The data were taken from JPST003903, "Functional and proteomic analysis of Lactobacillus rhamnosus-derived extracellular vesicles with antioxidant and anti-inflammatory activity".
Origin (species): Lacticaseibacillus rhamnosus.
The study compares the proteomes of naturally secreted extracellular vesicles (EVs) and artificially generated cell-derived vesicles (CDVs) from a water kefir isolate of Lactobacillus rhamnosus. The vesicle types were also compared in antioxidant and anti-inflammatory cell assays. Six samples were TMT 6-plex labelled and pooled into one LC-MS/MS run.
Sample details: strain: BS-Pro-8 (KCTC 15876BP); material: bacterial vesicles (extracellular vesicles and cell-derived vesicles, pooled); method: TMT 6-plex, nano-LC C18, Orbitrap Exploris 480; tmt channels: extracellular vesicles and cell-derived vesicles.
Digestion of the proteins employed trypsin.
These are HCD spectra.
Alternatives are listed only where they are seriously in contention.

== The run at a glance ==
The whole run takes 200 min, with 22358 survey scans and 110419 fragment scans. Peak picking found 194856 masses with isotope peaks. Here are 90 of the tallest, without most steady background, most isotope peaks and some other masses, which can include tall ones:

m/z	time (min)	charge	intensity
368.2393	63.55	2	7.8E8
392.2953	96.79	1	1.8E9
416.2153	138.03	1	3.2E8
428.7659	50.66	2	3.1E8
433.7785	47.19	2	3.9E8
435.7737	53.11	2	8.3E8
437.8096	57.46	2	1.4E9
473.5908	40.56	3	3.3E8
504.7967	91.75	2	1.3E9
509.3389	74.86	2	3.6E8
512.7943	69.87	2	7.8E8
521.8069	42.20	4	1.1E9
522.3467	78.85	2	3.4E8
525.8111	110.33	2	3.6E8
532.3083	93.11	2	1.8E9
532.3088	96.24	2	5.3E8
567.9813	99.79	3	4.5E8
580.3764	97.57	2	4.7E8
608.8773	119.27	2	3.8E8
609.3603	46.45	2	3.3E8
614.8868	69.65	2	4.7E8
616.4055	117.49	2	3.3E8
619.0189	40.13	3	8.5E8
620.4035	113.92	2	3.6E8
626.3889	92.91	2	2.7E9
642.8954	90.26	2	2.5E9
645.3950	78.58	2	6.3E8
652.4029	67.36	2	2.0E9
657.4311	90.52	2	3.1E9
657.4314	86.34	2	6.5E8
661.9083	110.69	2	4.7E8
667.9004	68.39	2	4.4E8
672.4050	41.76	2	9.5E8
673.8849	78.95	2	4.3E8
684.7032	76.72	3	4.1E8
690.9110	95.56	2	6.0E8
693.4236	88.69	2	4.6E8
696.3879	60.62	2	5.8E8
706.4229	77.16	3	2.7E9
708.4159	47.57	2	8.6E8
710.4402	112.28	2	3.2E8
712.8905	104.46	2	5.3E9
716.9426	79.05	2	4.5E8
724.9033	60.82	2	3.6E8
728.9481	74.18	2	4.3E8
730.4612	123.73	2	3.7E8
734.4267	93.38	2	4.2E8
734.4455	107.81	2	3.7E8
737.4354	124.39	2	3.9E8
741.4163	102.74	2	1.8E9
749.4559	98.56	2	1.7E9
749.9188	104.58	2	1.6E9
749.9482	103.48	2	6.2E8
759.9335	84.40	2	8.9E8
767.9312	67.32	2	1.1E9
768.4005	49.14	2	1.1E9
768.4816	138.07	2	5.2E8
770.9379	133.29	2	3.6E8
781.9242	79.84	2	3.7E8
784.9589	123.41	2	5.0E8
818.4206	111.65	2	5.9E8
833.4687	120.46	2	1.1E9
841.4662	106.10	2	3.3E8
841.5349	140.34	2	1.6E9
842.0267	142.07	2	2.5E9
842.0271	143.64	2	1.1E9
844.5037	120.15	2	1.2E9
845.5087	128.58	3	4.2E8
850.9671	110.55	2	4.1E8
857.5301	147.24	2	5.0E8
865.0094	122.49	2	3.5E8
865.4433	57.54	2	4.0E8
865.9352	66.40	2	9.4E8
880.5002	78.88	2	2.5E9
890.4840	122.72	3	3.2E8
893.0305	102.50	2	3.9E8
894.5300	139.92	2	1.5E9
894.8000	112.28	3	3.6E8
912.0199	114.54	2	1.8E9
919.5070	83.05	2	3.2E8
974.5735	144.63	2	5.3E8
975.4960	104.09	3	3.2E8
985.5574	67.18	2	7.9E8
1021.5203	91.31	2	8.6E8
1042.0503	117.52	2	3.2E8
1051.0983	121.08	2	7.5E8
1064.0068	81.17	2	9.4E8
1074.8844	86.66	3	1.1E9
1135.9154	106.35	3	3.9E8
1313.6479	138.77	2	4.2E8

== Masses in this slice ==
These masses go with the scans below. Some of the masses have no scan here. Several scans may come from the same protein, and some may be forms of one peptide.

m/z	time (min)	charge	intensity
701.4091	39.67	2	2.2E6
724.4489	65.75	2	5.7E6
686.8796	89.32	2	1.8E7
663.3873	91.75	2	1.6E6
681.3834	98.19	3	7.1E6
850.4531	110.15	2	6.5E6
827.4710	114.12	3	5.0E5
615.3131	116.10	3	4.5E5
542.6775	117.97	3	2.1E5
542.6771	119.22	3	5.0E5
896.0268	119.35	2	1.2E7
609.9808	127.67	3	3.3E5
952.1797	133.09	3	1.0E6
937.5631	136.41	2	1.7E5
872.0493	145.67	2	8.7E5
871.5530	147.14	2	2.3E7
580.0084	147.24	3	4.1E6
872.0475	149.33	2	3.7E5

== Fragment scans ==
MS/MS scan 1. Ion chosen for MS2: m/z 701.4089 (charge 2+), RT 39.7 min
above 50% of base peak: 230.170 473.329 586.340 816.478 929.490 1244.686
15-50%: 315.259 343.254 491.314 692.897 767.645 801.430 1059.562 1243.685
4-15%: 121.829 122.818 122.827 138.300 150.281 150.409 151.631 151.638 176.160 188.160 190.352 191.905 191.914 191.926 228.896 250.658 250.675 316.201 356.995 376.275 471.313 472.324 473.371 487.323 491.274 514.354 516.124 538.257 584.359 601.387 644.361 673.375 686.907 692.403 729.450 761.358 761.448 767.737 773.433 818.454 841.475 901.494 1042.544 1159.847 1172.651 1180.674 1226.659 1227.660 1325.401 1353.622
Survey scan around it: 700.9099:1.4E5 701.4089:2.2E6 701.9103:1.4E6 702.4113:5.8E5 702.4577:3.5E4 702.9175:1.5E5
Likeliest peptide: (tmt)-IQDSQQPK(tmt)
Conf.: 0.99
Other possibilities: none
Source protein: MFS transporter (CYJ91_06135, A0AAP8J1T5)
Ion assignments: 376.275 -> y1+, 473.329 -> y2+, 601.387 -> y3+, 729.450 -> y4+, 816.478 -> y5+, 1059.562 -> y7+, 343.254 -> b1+, 471.313 -> b2+, 586.340 -> b3+, 673.375 -> b4+, 801.430 -> b5+, 929.490 -> b6+, 584.359 -> y3-NH3+, 1042.544 -> y7-NH3+, 315.259 -> a1+, 773.433 -> a5+, 901.494 -> a6+, 692.403 -> prec-H2O++, 692.897 -> prec-NH3++, 230.170 -> cleaved tag

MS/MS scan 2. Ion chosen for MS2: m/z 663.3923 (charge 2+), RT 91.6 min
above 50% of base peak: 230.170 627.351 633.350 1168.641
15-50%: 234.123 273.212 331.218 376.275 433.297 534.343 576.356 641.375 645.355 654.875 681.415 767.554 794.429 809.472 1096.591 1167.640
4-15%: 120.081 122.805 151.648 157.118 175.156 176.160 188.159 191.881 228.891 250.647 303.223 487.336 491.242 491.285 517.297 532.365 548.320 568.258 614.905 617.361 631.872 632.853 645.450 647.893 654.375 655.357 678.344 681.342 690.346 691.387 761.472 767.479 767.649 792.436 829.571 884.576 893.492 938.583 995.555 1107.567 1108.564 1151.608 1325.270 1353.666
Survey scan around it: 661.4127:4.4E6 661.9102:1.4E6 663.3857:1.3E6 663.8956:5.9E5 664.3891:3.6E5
Likeliest peptide: (tmt)-TWQFTGK(tmt)
Conf.: 0.90
Other possibilities: none
Source protein: Mannose-6-phosphate isomerase (manA, A0A0E3CN25)
Ion assignments: 376.275 -> y1+, 433.297 -> y2+, 534.343 -> y3+, 681.415 -> y4+, 809.472 -> y5+, 995.555 -> y6+, 331.218 -> b1+, 517.297 -> b2+, 645.355 -> b3+, 303.223 -> a1+, 617.361 -> a3+, 654.375 -> prec-H2O++, 654.875 -> prec-NH3++, 120.081 -> immonium F, 230.170 -> cleaved tag

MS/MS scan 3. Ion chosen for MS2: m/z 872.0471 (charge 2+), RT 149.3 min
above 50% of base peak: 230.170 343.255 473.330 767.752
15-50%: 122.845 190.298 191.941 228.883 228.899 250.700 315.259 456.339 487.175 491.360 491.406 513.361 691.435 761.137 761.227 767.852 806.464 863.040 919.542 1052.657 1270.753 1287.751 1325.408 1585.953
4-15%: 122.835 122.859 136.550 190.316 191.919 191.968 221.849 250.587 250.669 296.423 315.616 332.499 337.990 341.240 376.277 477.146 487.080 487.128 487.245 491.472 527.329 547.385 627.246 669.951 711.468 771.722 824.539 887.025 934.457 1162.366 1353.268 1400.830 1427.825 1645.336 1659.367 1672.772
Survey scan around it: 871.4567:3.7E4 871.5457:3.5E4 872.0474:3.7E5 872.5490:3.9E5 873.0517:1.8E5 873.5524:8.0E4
Likeliest peptide: (tmt)-IIGPTLLN(deam)AFPK(tmt)
Conf.: 0.99
Other possibilities: none
Source protein: Phosphoribosylglycinamide formyltransferase (purN, A0AAQ2MY29)
Ion assignments: 376.277 -> y1+, 473.330 -> y2+, 691.435 -> y4+, 806.464 -> y5+, 919.542 -> y6+, 1287.751 -> y10+, 1400.830 -> y11+, 343.255 -> b1+, 456.339 -> b2+, 513.361 -> b3+, 711.468 -> b5+, 824.539 -> b6+, 1052.657 -> b8+, 1270.753 -> b10+, 315.259 -> a1+, 863.040 -> prec-H2O++, 230.170 -> cleaved tag

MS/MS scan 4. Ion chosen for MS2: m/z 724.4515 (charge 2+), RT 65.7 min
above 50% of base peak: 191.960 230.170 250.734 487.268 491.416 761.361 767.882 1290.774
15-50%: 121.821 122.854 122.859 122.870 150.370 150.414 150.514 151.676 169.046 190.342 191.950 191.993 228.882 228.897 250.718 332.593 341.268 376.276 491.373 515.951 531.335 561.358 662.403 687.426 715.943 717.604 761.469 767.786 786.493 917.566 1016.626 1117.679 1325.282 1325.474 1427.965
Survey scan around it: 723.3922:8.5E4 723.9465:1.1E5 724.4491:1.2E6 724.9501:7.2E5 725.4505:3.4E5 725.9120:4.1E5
Likeliest peptide: (tmt)-TTVGVVTNAK(tmt)
Conf.: 0.99
Other possibilities: none
Source protein: MFS transporter (CYJ91_06135, A0AAP8J1T5)
Ion assignments: 376.276 -> y1+, 561.358 -> y3+, 662.403 -> y4+, 761.469 -> y5+, 917.566 -> y7+, 1016.626 -> y8+, 1117.679 -> y9+, 531.335 -> b3+, 687.426 -> b5+, 786.493 -> b6+, 715.943 -> prec-NH3++, 230.170 -> cleaved tag

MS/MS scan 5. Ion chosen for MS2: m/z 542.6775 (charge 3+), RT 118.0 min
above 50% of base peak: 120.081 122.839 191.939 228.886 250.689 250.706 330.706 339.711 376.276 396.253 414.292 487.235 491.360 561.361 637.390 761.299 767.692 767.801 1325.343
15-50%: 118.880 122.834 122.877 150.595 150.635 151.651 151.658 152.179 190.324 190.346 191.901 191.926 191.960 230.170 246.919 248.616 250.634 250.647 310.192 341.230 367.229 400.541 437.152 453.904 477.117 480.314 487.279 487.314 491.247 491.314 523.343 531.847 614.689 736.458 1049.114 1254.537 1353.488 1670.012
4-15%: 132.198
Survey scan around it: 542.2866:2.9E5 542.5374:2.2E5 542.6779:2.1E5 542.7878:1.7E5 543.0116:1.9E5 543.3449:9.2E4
Likeliest peptide: (tmt)-HIPTLVVNFK(tmt)
Conf.: 0.99
Other possibilities: none
Source protein: Phosphoribosylglycinamide formyltransferase (purN, A0AAQ2MY29)
Ion assignments: 376.276 -> y1+, 523.343 -> y2+, 637.390 -> y3+, 736.458 -> y4+, 367.229 -> b1+, 480.314 -> b2+, 339.711 -> b4++, 396.253 -> b5++, 330.706 -> b4-H2O++, 120.081 -> immonium F, 230.170 -> cleaved tag

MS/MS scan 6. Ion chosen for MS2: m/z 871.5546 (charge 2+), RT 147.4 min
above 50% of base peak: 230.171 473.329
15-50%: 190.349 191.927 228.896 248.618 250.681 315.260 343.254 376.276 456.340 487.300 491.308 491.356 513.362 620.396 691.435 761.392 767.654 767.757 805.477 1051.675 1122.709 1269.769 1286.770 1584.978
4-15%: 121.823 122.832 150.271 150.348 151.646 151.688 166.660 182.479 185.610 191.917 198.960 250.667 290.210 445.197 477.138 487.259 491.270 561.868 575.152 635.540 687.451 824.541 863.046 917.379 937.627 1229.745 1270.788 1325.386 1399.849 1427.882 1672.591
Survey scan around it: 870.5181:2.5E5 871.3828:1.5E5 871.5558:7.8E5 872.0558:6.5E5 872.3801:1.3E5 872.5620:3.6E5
Relative to scan 3, this peptide measures about 0.98 Da lighter. Recurring here: that scan's b1+, b2+, b3+, b6+, y1+, y2+ and y4+. Shifted by that mass: scan 3's b8+ to 1051.675, b10+ to 1269.769, y5+ to 805.477, y10+ to 1286.770, y11+ to 1399.849.
Likeliest peptide: (tmt)-IIGPTLLNAFPK(tmt)
Conf.: 0.99
Other possibilities: none
Source protein: Phosphoribosylglycinamide formyltransferase (purN, A0AAQ2MY29)
Ion assignments: 376.276 -> y1+, 473.329 -> y2+, 620.396 -> y3+, 691.435 -> y4+, 805.477 -> y5+, 1229.745 -> y9+, 1286.770 -> y10+, 1399.849 -> y11+, 343.254 -> b1+, 456.340 -> b2+, 513.362 -> b3+, 824.541 -> b6+, 937.627 -> b7+, 1051.675 -> b8+, 1122.709 -> b9+, 1269.769 -> b10+, 315.260 -> a1+, 863.046 -> prec-NH3++, 230.171 -> cleaved tag

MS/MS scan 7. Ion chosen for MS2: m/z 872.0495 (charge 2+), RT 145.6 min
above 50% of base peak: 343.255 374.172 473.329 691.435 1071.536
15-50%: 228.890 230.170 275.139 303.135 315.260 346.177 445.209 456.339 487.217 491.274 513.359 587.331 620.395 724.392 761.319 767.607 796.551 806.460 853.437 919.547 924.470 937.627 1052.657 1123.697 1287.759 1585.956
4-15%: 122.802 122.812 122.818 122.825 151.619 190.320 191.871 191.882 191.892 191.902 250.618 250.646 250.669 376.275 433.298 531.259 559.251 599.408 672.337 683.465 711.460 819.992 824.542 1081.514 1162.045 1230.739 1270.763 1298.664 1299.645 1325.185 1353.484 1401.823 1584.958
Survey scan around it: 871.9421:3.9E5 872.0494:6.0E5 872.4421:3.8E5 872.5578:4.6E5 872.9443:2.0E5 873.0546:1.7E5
Same precursor as scan 3, but 4 min earlier. Shared peaks include scan 3's b8+, b10+, y1+, y2+, y4+, y5+, y6+ and y10+.
Likeliest peptide: (tmt)-IIGPTLLN(deam)AFPK(tmt)
Conf.: 0.99
Other possibilities: none
Source protein: Phosphoribosylglycinamide formyltransferase (purN, A0AAQ2MY29)
Ion assignments: 376.275 -> y1+, 473.329 -> y2+, 620.395 -> y3+, 691.435 -> y4+, 806.460 -> y5+, 919.547 -> y6+, 1230.739 -> y9+, 1287.759 -> y10+, 343.255 -> b1+, 456.339 -> b2+, 513.359 -> b3+, 711.460 -> b5+, 824.542 -> b6+, 937.627 -> b7+, 1052.657 -> b8+, 1123.697 -> b9+, 1270.763 -> b10+, 315.260 -> a1+, 683.465 -> a5+, 796.551 -> a6+, 230.170 -> cleaved tag

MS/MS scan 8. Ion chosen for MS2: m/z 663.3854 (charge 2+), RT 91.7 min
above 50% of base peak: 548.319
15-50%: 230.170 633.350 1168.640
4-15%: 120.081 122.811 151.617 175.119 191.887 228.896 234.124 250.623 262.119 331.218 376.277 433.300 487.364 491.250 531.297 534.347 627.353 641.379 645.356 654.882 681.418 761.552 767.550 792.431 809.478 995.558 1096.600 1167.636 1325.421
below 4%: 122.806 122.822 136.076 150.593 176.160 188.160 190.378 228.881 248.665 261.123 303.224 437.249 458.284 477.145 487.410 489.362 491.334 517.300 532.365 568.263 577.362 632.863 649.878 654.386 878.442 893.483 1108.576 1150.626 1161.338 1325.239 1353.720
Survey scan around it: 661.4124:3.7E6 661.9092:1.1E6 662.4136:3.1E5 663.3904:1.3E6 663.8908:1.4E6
The same precursor as scan 2 and at about the same time. Shared peaks include scan 2's b2+, b3+, y1+, y2+, y3+, y4+, y5+ and y6+.
Likeliest peptide: (tmt)-TWQFTGK(tmt)
Conf.: 0.99
Other possibilities: none
Source protein: Mannose-6-phosphate isomerase (manA, A0A0E3CN25)
Ion assignments: 376.277 -> y1+, 433.300 -> y2+, 534.347 -> y3+, 681.418 -> y4+, 809.478 -> y5+, 995.558 -> y6+, 331.218 -> b1+, 517.300 -> b2+, 645.356 -> b3+, 792.431 -> b4+, 893.483 -> b5+, 627.353 -> b3-H2O+, 303.224 -> a1+, 654.386 -> prec-H2O++, 654.882 -> prec-NH3++, 120.081 -> immonium F, 230.170 -> cleaved tag

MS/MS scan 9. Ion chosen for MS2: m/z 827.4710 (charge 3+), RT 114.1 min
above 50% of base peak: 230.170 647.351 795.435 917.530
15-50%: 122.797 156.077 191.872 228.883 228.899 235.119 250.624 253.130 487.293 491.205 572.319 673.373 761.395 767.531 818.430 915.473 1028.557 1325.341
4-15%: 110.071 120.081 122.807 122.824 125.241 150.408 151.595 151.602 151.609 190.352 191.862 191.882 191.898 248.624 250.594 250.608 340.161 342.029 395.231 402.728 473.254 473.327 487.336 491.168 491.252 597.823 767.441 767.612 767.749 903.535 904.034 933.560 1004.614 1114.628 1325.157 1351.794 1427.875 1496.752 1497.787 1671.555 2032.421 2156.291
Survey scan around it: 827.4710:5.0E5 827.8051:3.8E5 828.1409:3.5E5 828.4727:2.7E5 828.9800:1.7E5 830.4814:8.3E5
Likeliest peptide: (tmt)-ENVTGGQITTFVK(tmt)PPLSPH
Conf.: 0.99
Other possibilities: none
Source protein: Mannose-6-phosphate isomerase (manA, A0A0E3CN25)
Ion assignments: 156.077 -> y1+, 253.130 -> y2+, 340.161 -> y3+, 647.351 -> y6+, 1004.614 -> y7+, 1351.794 -> y10+, 473.254 -> b2+, 572.319 -> b3+, 673.373 -> b4+, 915.473 -> b7+, 1028.557 -> b8+, 917.530 -> b13++, 235.119 -> y2-H2O+, 395.231 -> int. PPLS, 110.071 -> immonium H, 120.081 -> immonium F, 230.170 -> cleaved tag

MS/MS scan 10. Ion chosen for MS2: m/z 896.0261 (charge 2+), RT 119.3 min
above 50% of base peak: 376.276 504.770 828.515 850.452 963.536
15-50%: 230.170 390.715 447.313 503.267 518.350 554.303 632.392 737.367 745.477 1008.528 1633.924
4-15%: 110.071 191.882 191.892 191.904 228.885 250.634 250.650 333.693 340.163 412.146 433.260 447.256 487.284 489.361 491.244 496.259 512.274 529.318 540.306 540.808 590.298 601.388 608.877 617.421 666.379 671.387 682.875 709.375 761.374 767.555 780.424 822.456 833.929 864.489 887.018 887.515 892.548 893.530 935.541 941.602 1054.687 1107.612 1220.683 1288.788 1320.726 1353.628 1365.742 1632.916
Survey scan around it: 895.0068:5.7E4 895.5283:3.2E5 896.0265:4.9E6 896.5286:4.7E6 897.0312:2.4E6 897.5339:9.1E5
Likeliest peptide: (tmt)-TGDSFLIPNQIK(tmt)
Conf.: 0.99
Other possibilities: none
Source protein: Mannose-6-phosphate isomerase (manA, A0A0E3CN25)
Ion assignments: 376.276 -> y1+, 489.361 -> y2+, 617.421 -> y3+, 828.515 -> y5+, 941.602 -> y6+, 1054.687 -> y7+, 601.388 -> y8++, 1288.788 -> y9+, 503.267 -> b3+, 590.298 -> b4+, 737.367 -> b5+, 850.452 -> b6+, 963.536 -> b7+, 709.375 -> a5+, 822.456 -> a6+, 935.541 -> a7+, 887.018 -> prec-H2O++, 887.515 -> prec-NH3++, 340.163 -> int. PNQ, 230.170 -> cleaved tag

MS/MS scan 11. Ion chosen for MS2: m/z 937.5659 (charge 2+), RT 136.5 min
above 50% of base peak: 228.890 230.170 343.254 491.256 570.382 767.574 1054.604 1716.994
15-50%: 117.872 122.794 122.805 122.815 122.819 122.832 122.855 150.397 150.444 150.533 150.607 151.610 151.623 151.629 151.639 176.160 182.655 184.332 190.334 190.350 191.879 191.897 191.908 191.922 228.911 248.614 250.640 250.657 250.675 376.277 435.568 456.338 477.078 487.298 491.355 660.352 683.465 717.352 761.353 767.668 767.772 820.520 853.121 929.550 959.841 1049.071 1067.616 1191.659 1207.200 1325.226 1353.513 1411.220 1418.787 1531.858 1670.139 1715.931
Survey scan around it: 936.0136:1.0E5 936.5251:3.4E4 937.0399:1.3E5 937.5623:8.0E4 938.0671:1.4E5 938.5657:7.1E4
Likeliest peptide: (tmt)-IINLHPALLPSFPGR
Conf.: 0.90
Other possibilities: none
Source protein: Phosphoribosylglycinamide formyltransferase (purN, A0AAQ2MY29)
Ion assignments: 660.352 -> y6+, 1054.604 -> y10+, 1191.659 -> y11+, 1418.787 -> y13+, 1531.858 -> y14+, 343.254 -> b1+, 456.338 -> b2+, 570.382 -> b3+, 683.465 -> b4+, 820.520 -> b5+, 230.170 -> cleaved tag

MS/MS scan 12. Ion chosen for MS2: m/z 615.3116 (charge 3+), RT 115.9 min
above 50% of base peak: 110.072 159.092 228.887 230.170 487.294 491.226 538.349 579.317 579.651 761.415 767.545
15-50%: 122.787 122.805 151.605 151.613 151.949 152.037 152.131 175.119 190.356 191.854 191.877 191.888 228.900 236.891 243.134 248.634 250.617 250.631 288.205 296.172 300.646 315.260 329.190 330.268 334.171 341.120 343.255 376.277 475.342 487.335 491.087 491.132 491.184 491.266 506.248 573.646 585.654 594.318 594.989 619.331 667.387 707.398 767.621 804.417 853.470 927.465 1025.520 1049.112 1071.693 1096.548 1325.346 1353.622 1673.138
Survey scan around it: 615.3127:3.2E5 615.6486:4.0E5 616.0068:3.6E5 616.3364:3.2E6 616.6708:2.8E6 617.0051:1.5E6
Likeliest peptide: (tmt)-EM(ox)IEAGDWEHLLR
Conf.: 0.99
Other possibilities: none
Source protein: Mannose-6-phosphate isomerase (manA, A0A0E3CN25)
Ion assignments: 175.119 -> y1+, 288.205 -> y2+, 538.349 -> y4+, 667.387 -> y5+, 853.470 -> y6+, 1025.520 -> y8+, 1096.548 -> y9+, 506.248 -> b2+, 619.331 -> b3+, 927.465 -> b7-CH4SO+, 110.072 -> immonium H, 159.092 -> immonium W, 230.170 -> cleaved tag

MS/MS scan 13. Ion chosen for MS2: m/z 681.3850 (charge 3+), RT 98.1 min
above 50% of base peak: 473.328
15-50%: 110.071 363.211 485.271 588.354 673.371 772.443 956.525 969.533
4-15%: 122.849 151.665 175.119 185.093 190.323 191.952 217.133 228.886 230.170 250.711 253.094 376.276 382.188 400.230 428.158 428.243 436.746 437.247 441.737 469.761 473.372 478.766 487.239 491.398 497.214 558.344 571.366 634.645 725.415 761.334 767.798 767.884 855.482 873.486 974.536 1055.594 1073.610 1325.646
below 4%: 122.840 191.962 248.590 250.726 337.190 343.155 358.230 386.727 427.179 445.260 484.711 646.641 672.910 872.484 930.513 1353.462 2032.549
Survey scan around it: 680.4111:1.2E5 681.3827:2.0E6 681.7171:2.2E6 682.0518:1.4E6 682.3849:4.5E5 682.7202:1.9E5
Likeliest peptide: (tmt)-QSLDVTTVPFHDPK(tmt)
Conf.: 0.99
Other possibilities: none
Source protein: Mannose-6-phosphate isomerase (manA, A0A0E3CN25)
Ion assignments: 376.276 -> y1+, 473.328 -> y2+, 588.354 -> y3+, 725.415 -> y4+, 363.211 -> y4++, 872.484 -> y5+, 436.746 -> y5++, 969.533 -> y6+, 485.271 -> y6++, 358.230 -> b1+, 445.260 -> b2+, 558.344 -> b3+, 673.371 -> b4+, 772.443 -> b5+, 873.486 -> b6+, 974.536 -> b7+, 1073.610 -> b8+, 855.482 -> b6-H2O+, 956.525 -> b7-H2O+, 1055.594 -> b8-H2O+, 253.094 -> int. HD, 382.188 -> int. PFH, 497.214 -> int. PFHD, 110.071 -> immonium H, 230.170 -> cleaved tag

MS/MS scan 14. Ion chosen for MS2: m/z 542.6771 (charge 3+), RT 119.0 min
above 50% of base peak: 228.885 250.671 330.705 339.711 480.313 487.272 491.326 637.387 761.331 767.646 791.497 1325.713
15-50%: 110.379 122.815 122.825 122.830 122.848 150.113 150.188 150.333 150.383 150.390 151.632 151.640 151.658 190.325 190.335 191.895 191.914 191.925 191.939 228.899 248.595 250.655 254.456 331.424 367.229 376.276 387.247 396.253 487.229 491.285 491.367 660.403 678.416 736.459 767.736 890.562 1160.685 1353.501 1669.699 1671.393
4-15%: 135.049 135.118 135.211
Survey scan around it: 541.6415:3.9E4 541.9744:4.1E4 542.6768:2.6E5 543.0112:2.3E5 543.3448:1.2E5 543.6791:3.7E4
The same precursor as scan 5. The peaks in common include that scan's b1+, b2+, b4++, b5++, y1+, y3+ and y4+.
Likeliest peptide: (tmt)-HIPTLVVNFK(tmt)
Conf.: 0.99
Other possibilities: none
Source protein: Phosphoribosylglycinamide formyltransferase (purN, A0AAQ2MY29)
Ion assignments: 376.276 -> y1+, 637.387 -> y3+, 736.459 -> y4+, 367.229 -> b1+, 480.313 -> b2+, 678.416 -> b4+, 339.711 -> b4++, 791.497 -> b5+, 396.253 -> b5++, 890.562 -> b6+, 660.403 -> b4-H2O+, 330.705 -> b4-H2O++, 387.247 -> b5-H2O++

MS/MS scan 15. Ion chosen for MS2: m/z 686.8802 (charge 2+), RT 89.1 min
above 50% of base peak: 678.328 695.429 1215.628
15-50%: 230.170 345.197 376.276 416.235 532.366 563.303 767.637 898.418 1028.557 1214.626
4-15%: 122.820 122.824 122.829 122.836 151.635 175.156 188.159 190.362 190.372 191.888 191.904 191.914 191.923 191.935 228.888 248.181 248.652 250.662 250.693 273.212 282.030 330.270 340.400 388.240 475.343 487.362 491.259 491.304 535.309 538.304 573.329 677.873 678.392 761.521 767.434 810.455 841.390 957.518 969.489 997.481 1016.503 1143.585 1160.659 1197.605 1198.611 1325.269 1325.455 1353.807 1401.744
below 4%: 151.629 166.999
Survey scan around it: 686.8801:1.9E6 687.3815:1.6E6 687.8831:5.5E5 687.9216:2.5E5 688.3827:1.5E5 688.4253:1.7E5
Likeliest peptide: (tmt)-DAFDYGVK(tmt)
Conf.: 0.99
Other possibilities: none
Source protein: Phosphoribosylglycinamide formyltransferase (purN, A0AAQ2MY29)
Ion assignments: 376.276 -> y1+, 475.343 -> y2+, 532.366 -> y3+, 695.429 -> y4+, 810.455 -> y5+, 957.518 -> y6+, 1028.557 -> y7+, 345.197 -> b1+, 416.235 -> b2+, 563.303 -> b3+, 678.328 -> b4+, 841.390 -> b5+, 898.418 -> b6+, 997.481 -> b7+, 388.240 -> a2+, 535.309 -> a3+, 969.489 -> a7+, 677.873 -> prec-H2O++, 230.170 -> cleaved tag

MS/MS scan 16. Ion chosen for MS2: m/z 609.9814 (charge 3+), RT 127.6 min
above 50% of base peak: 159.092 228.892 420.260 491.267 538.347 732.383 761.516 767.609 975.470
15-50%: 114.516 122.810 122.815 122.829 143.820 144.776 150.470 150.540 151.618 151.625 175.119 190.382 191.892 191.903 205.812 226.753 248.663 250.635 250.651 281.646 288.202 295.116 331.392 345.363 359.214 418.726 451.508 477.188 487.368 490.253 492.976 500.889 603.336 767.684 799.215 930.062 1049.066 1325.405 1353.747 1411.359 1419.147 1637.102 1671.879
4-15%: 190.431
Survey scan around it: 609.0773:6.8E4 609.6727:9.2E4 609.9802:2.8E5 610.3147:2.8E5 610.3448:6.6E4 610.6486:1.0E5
Relative to scan 12, this peptide measures about 15.99 Da lighter. Recurring here: scan 12's y1+, y2+ and y4+. Moved by the same mass: that scan's b2+ to 490.253, b3+ to 603.336.
Likeliest peptide: (tmt)-EMIEAGDWEHLLR
Conf.: 0.99
Other possibilities: none
Source protein: Mannose-6-phosphate isomerase (manA, A0A0E3CN25)
Ion assignments: 175.119 -> y1+, 288.202 -> y2+, 538.347 -> y4+, 359.214 -> b1+, 490.253 -> b2+, 603.336 -> b3+, 732.383 -> b4+, 975.470 -> b7+, 418.726 -> y6-NH3++, 159.092 -> immonium W

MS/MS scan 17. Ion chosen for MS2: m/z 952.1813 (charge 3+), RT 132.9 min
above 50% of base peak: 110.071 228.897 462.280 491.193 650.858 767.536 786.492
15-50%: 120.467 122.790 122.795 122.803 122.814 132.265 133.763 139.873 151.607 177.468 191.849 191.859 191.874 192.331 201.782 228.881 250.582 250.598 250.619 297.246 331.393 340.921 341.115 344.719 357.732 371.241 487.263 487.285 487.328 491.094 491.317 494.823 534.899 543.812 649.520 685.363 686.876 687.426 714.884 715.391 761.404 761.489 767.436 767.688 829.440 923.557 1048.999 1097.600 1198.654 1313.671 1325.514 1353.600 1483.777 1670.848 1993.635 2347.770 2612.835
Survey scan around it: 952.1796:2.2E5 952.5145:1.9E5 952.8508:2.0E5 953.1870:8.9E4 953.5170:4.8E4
Likeliest peptide: (tmt)-VTGVTVHYVDAGIDTGEIIAQDPVR
Conf.: 0.99
Other possibilities: none
Source protein: Phosphoribosylglycinamide formyltransferase (purN, A0AAQ2MY29)
Ion assignments: 371.241 -> y3+, 685.363 -> y6+, 1097.600 -> y10+, 1198.654 -> y11+, 1313.671 -> y12+, 1483.777 -> y14+, 687.426 -> b5+, 786.492 -> b6+, 923.557 -> b7+, 462.280 -> b7++, 543.812 -> b8++, 650.858 -> b10++, 714.884 -> b12++, 110.071 -> immonium H, 715.391 -> b12++ iso1

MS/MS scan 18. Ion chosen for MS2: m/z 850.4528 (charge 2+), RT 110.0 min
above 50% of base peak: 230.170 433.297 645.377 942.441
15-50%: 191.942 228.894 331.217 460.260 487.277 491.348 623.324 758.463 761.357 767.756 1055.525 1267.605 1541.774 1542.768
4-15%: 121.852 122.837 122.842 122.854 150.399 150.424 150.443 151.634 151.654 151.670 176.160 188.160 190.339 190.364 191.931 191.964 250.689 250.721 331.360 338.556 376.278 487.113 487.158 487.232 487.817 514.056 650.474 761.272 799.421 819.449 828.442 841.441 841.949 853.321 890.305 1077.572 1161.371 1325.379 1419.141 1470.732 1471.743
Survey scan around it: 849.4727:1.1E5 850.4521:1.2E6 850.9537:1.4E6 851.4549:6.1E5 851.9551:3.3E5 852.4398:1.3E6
Likeliest peptide: (tmt)-TEYGFDIPDGK(tmt)
Conf.: 0.99
Other possibilities: none
Source protein: Mannose-6-phosphate isomerase (manA, A0A0E3CN25)
Ion assignments: 376.278 -> y1+, 433.297 -> y2+, 645.377 -> y4+, 758.463 -> y5+, 1077.572 -> y8+, 331.217 -> b1+, 460.260 -> b2+, 623.324 -> b3+, 942.441 -> b6+, 1055.525 -> b7+, 1267.605 -> b9+, 841.441 -> prec-H2O++, 230.170 -> cleaved tag, 841.949 -> prec-H2O++ iso1

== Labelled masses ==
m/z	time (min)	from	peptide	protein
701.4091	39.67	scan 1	(tmt)-IQDSQQPK(tmt)	MFS transporter (A0AAP8J1T5)
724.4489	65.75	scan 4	(tmt)-TTVGVVTNAK(tmt)	MFS transporter (A0AAP8J1T5)
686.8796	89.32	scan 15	(tmt)-DAFDYGVK(tmt)	purN
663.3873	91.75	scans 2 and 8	(tmt)-TWQFTGK(tmt)	manA
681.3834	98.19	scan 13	(tmt)-QSLDVTTVPFHDPK(tmt)	manA
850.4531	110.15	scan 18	(tmt)-TEYGFDIPDGK(tmt)	manA
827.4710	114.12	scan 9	(tmt)-ENVTGGQITTFVK(tmt)PPLSPH	manA
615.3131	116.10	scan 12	(tmt)-EM(ox)IEAGDWEHLLR	manA
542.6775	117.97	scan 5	(tmt)-HIPTLVVNFK(tmt)	purN
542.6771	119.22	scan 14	(tmt)-HIPTLVVNFK(tmt)	purN
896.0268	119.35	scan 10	(tmt)-TGDSFLIPNQIK(tmt)	manA
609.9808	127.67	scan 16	(tmt)-EMIEAGDWEHLLR	manA
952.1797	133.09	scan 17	(tmt)-VTGVTVHYVDAGIDTGEIIAQDPVR	purN
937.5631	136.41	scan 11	(tmt)-IINLHPALLPSFPGR	purN
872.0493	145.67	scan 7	(tmt)-IIGPTLLN(deam)AFPK(tmt)	purN
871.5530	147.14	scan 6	(tmt)-IIGPTLLNAFPK(tmt)	purN
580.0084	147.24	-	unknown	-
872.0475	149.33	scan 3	(tmt)-IIGPTLLN(deam)AFPK(tmt)	purN

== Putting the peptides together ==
- Scans 1 and 4: 2 peptides of MFS transporter (CYJ91_06135, A0AAP8J1T5). These scans cover residues 25-42 of its 442 residues.
- Scans 2, 8, 9, 10, 12, 13, 16 and 18: 6 peptides of Mannose-6-phosphate isomerase (manA, A0A0E3CN25). These scans cover residues 23-33, 143-155, 213-226, 232-250 and 293-311 of its 323 residues.
- Scans 3, 5, 6, 7, 11, 14, 15 and 17: 5 peptides of Phosphoribosylglycinamide formyltransferase (purN, A0AAQ2MY29). These scans cover residues 51-60, 90-101, 103-117 and 122-154 of its 189 residues.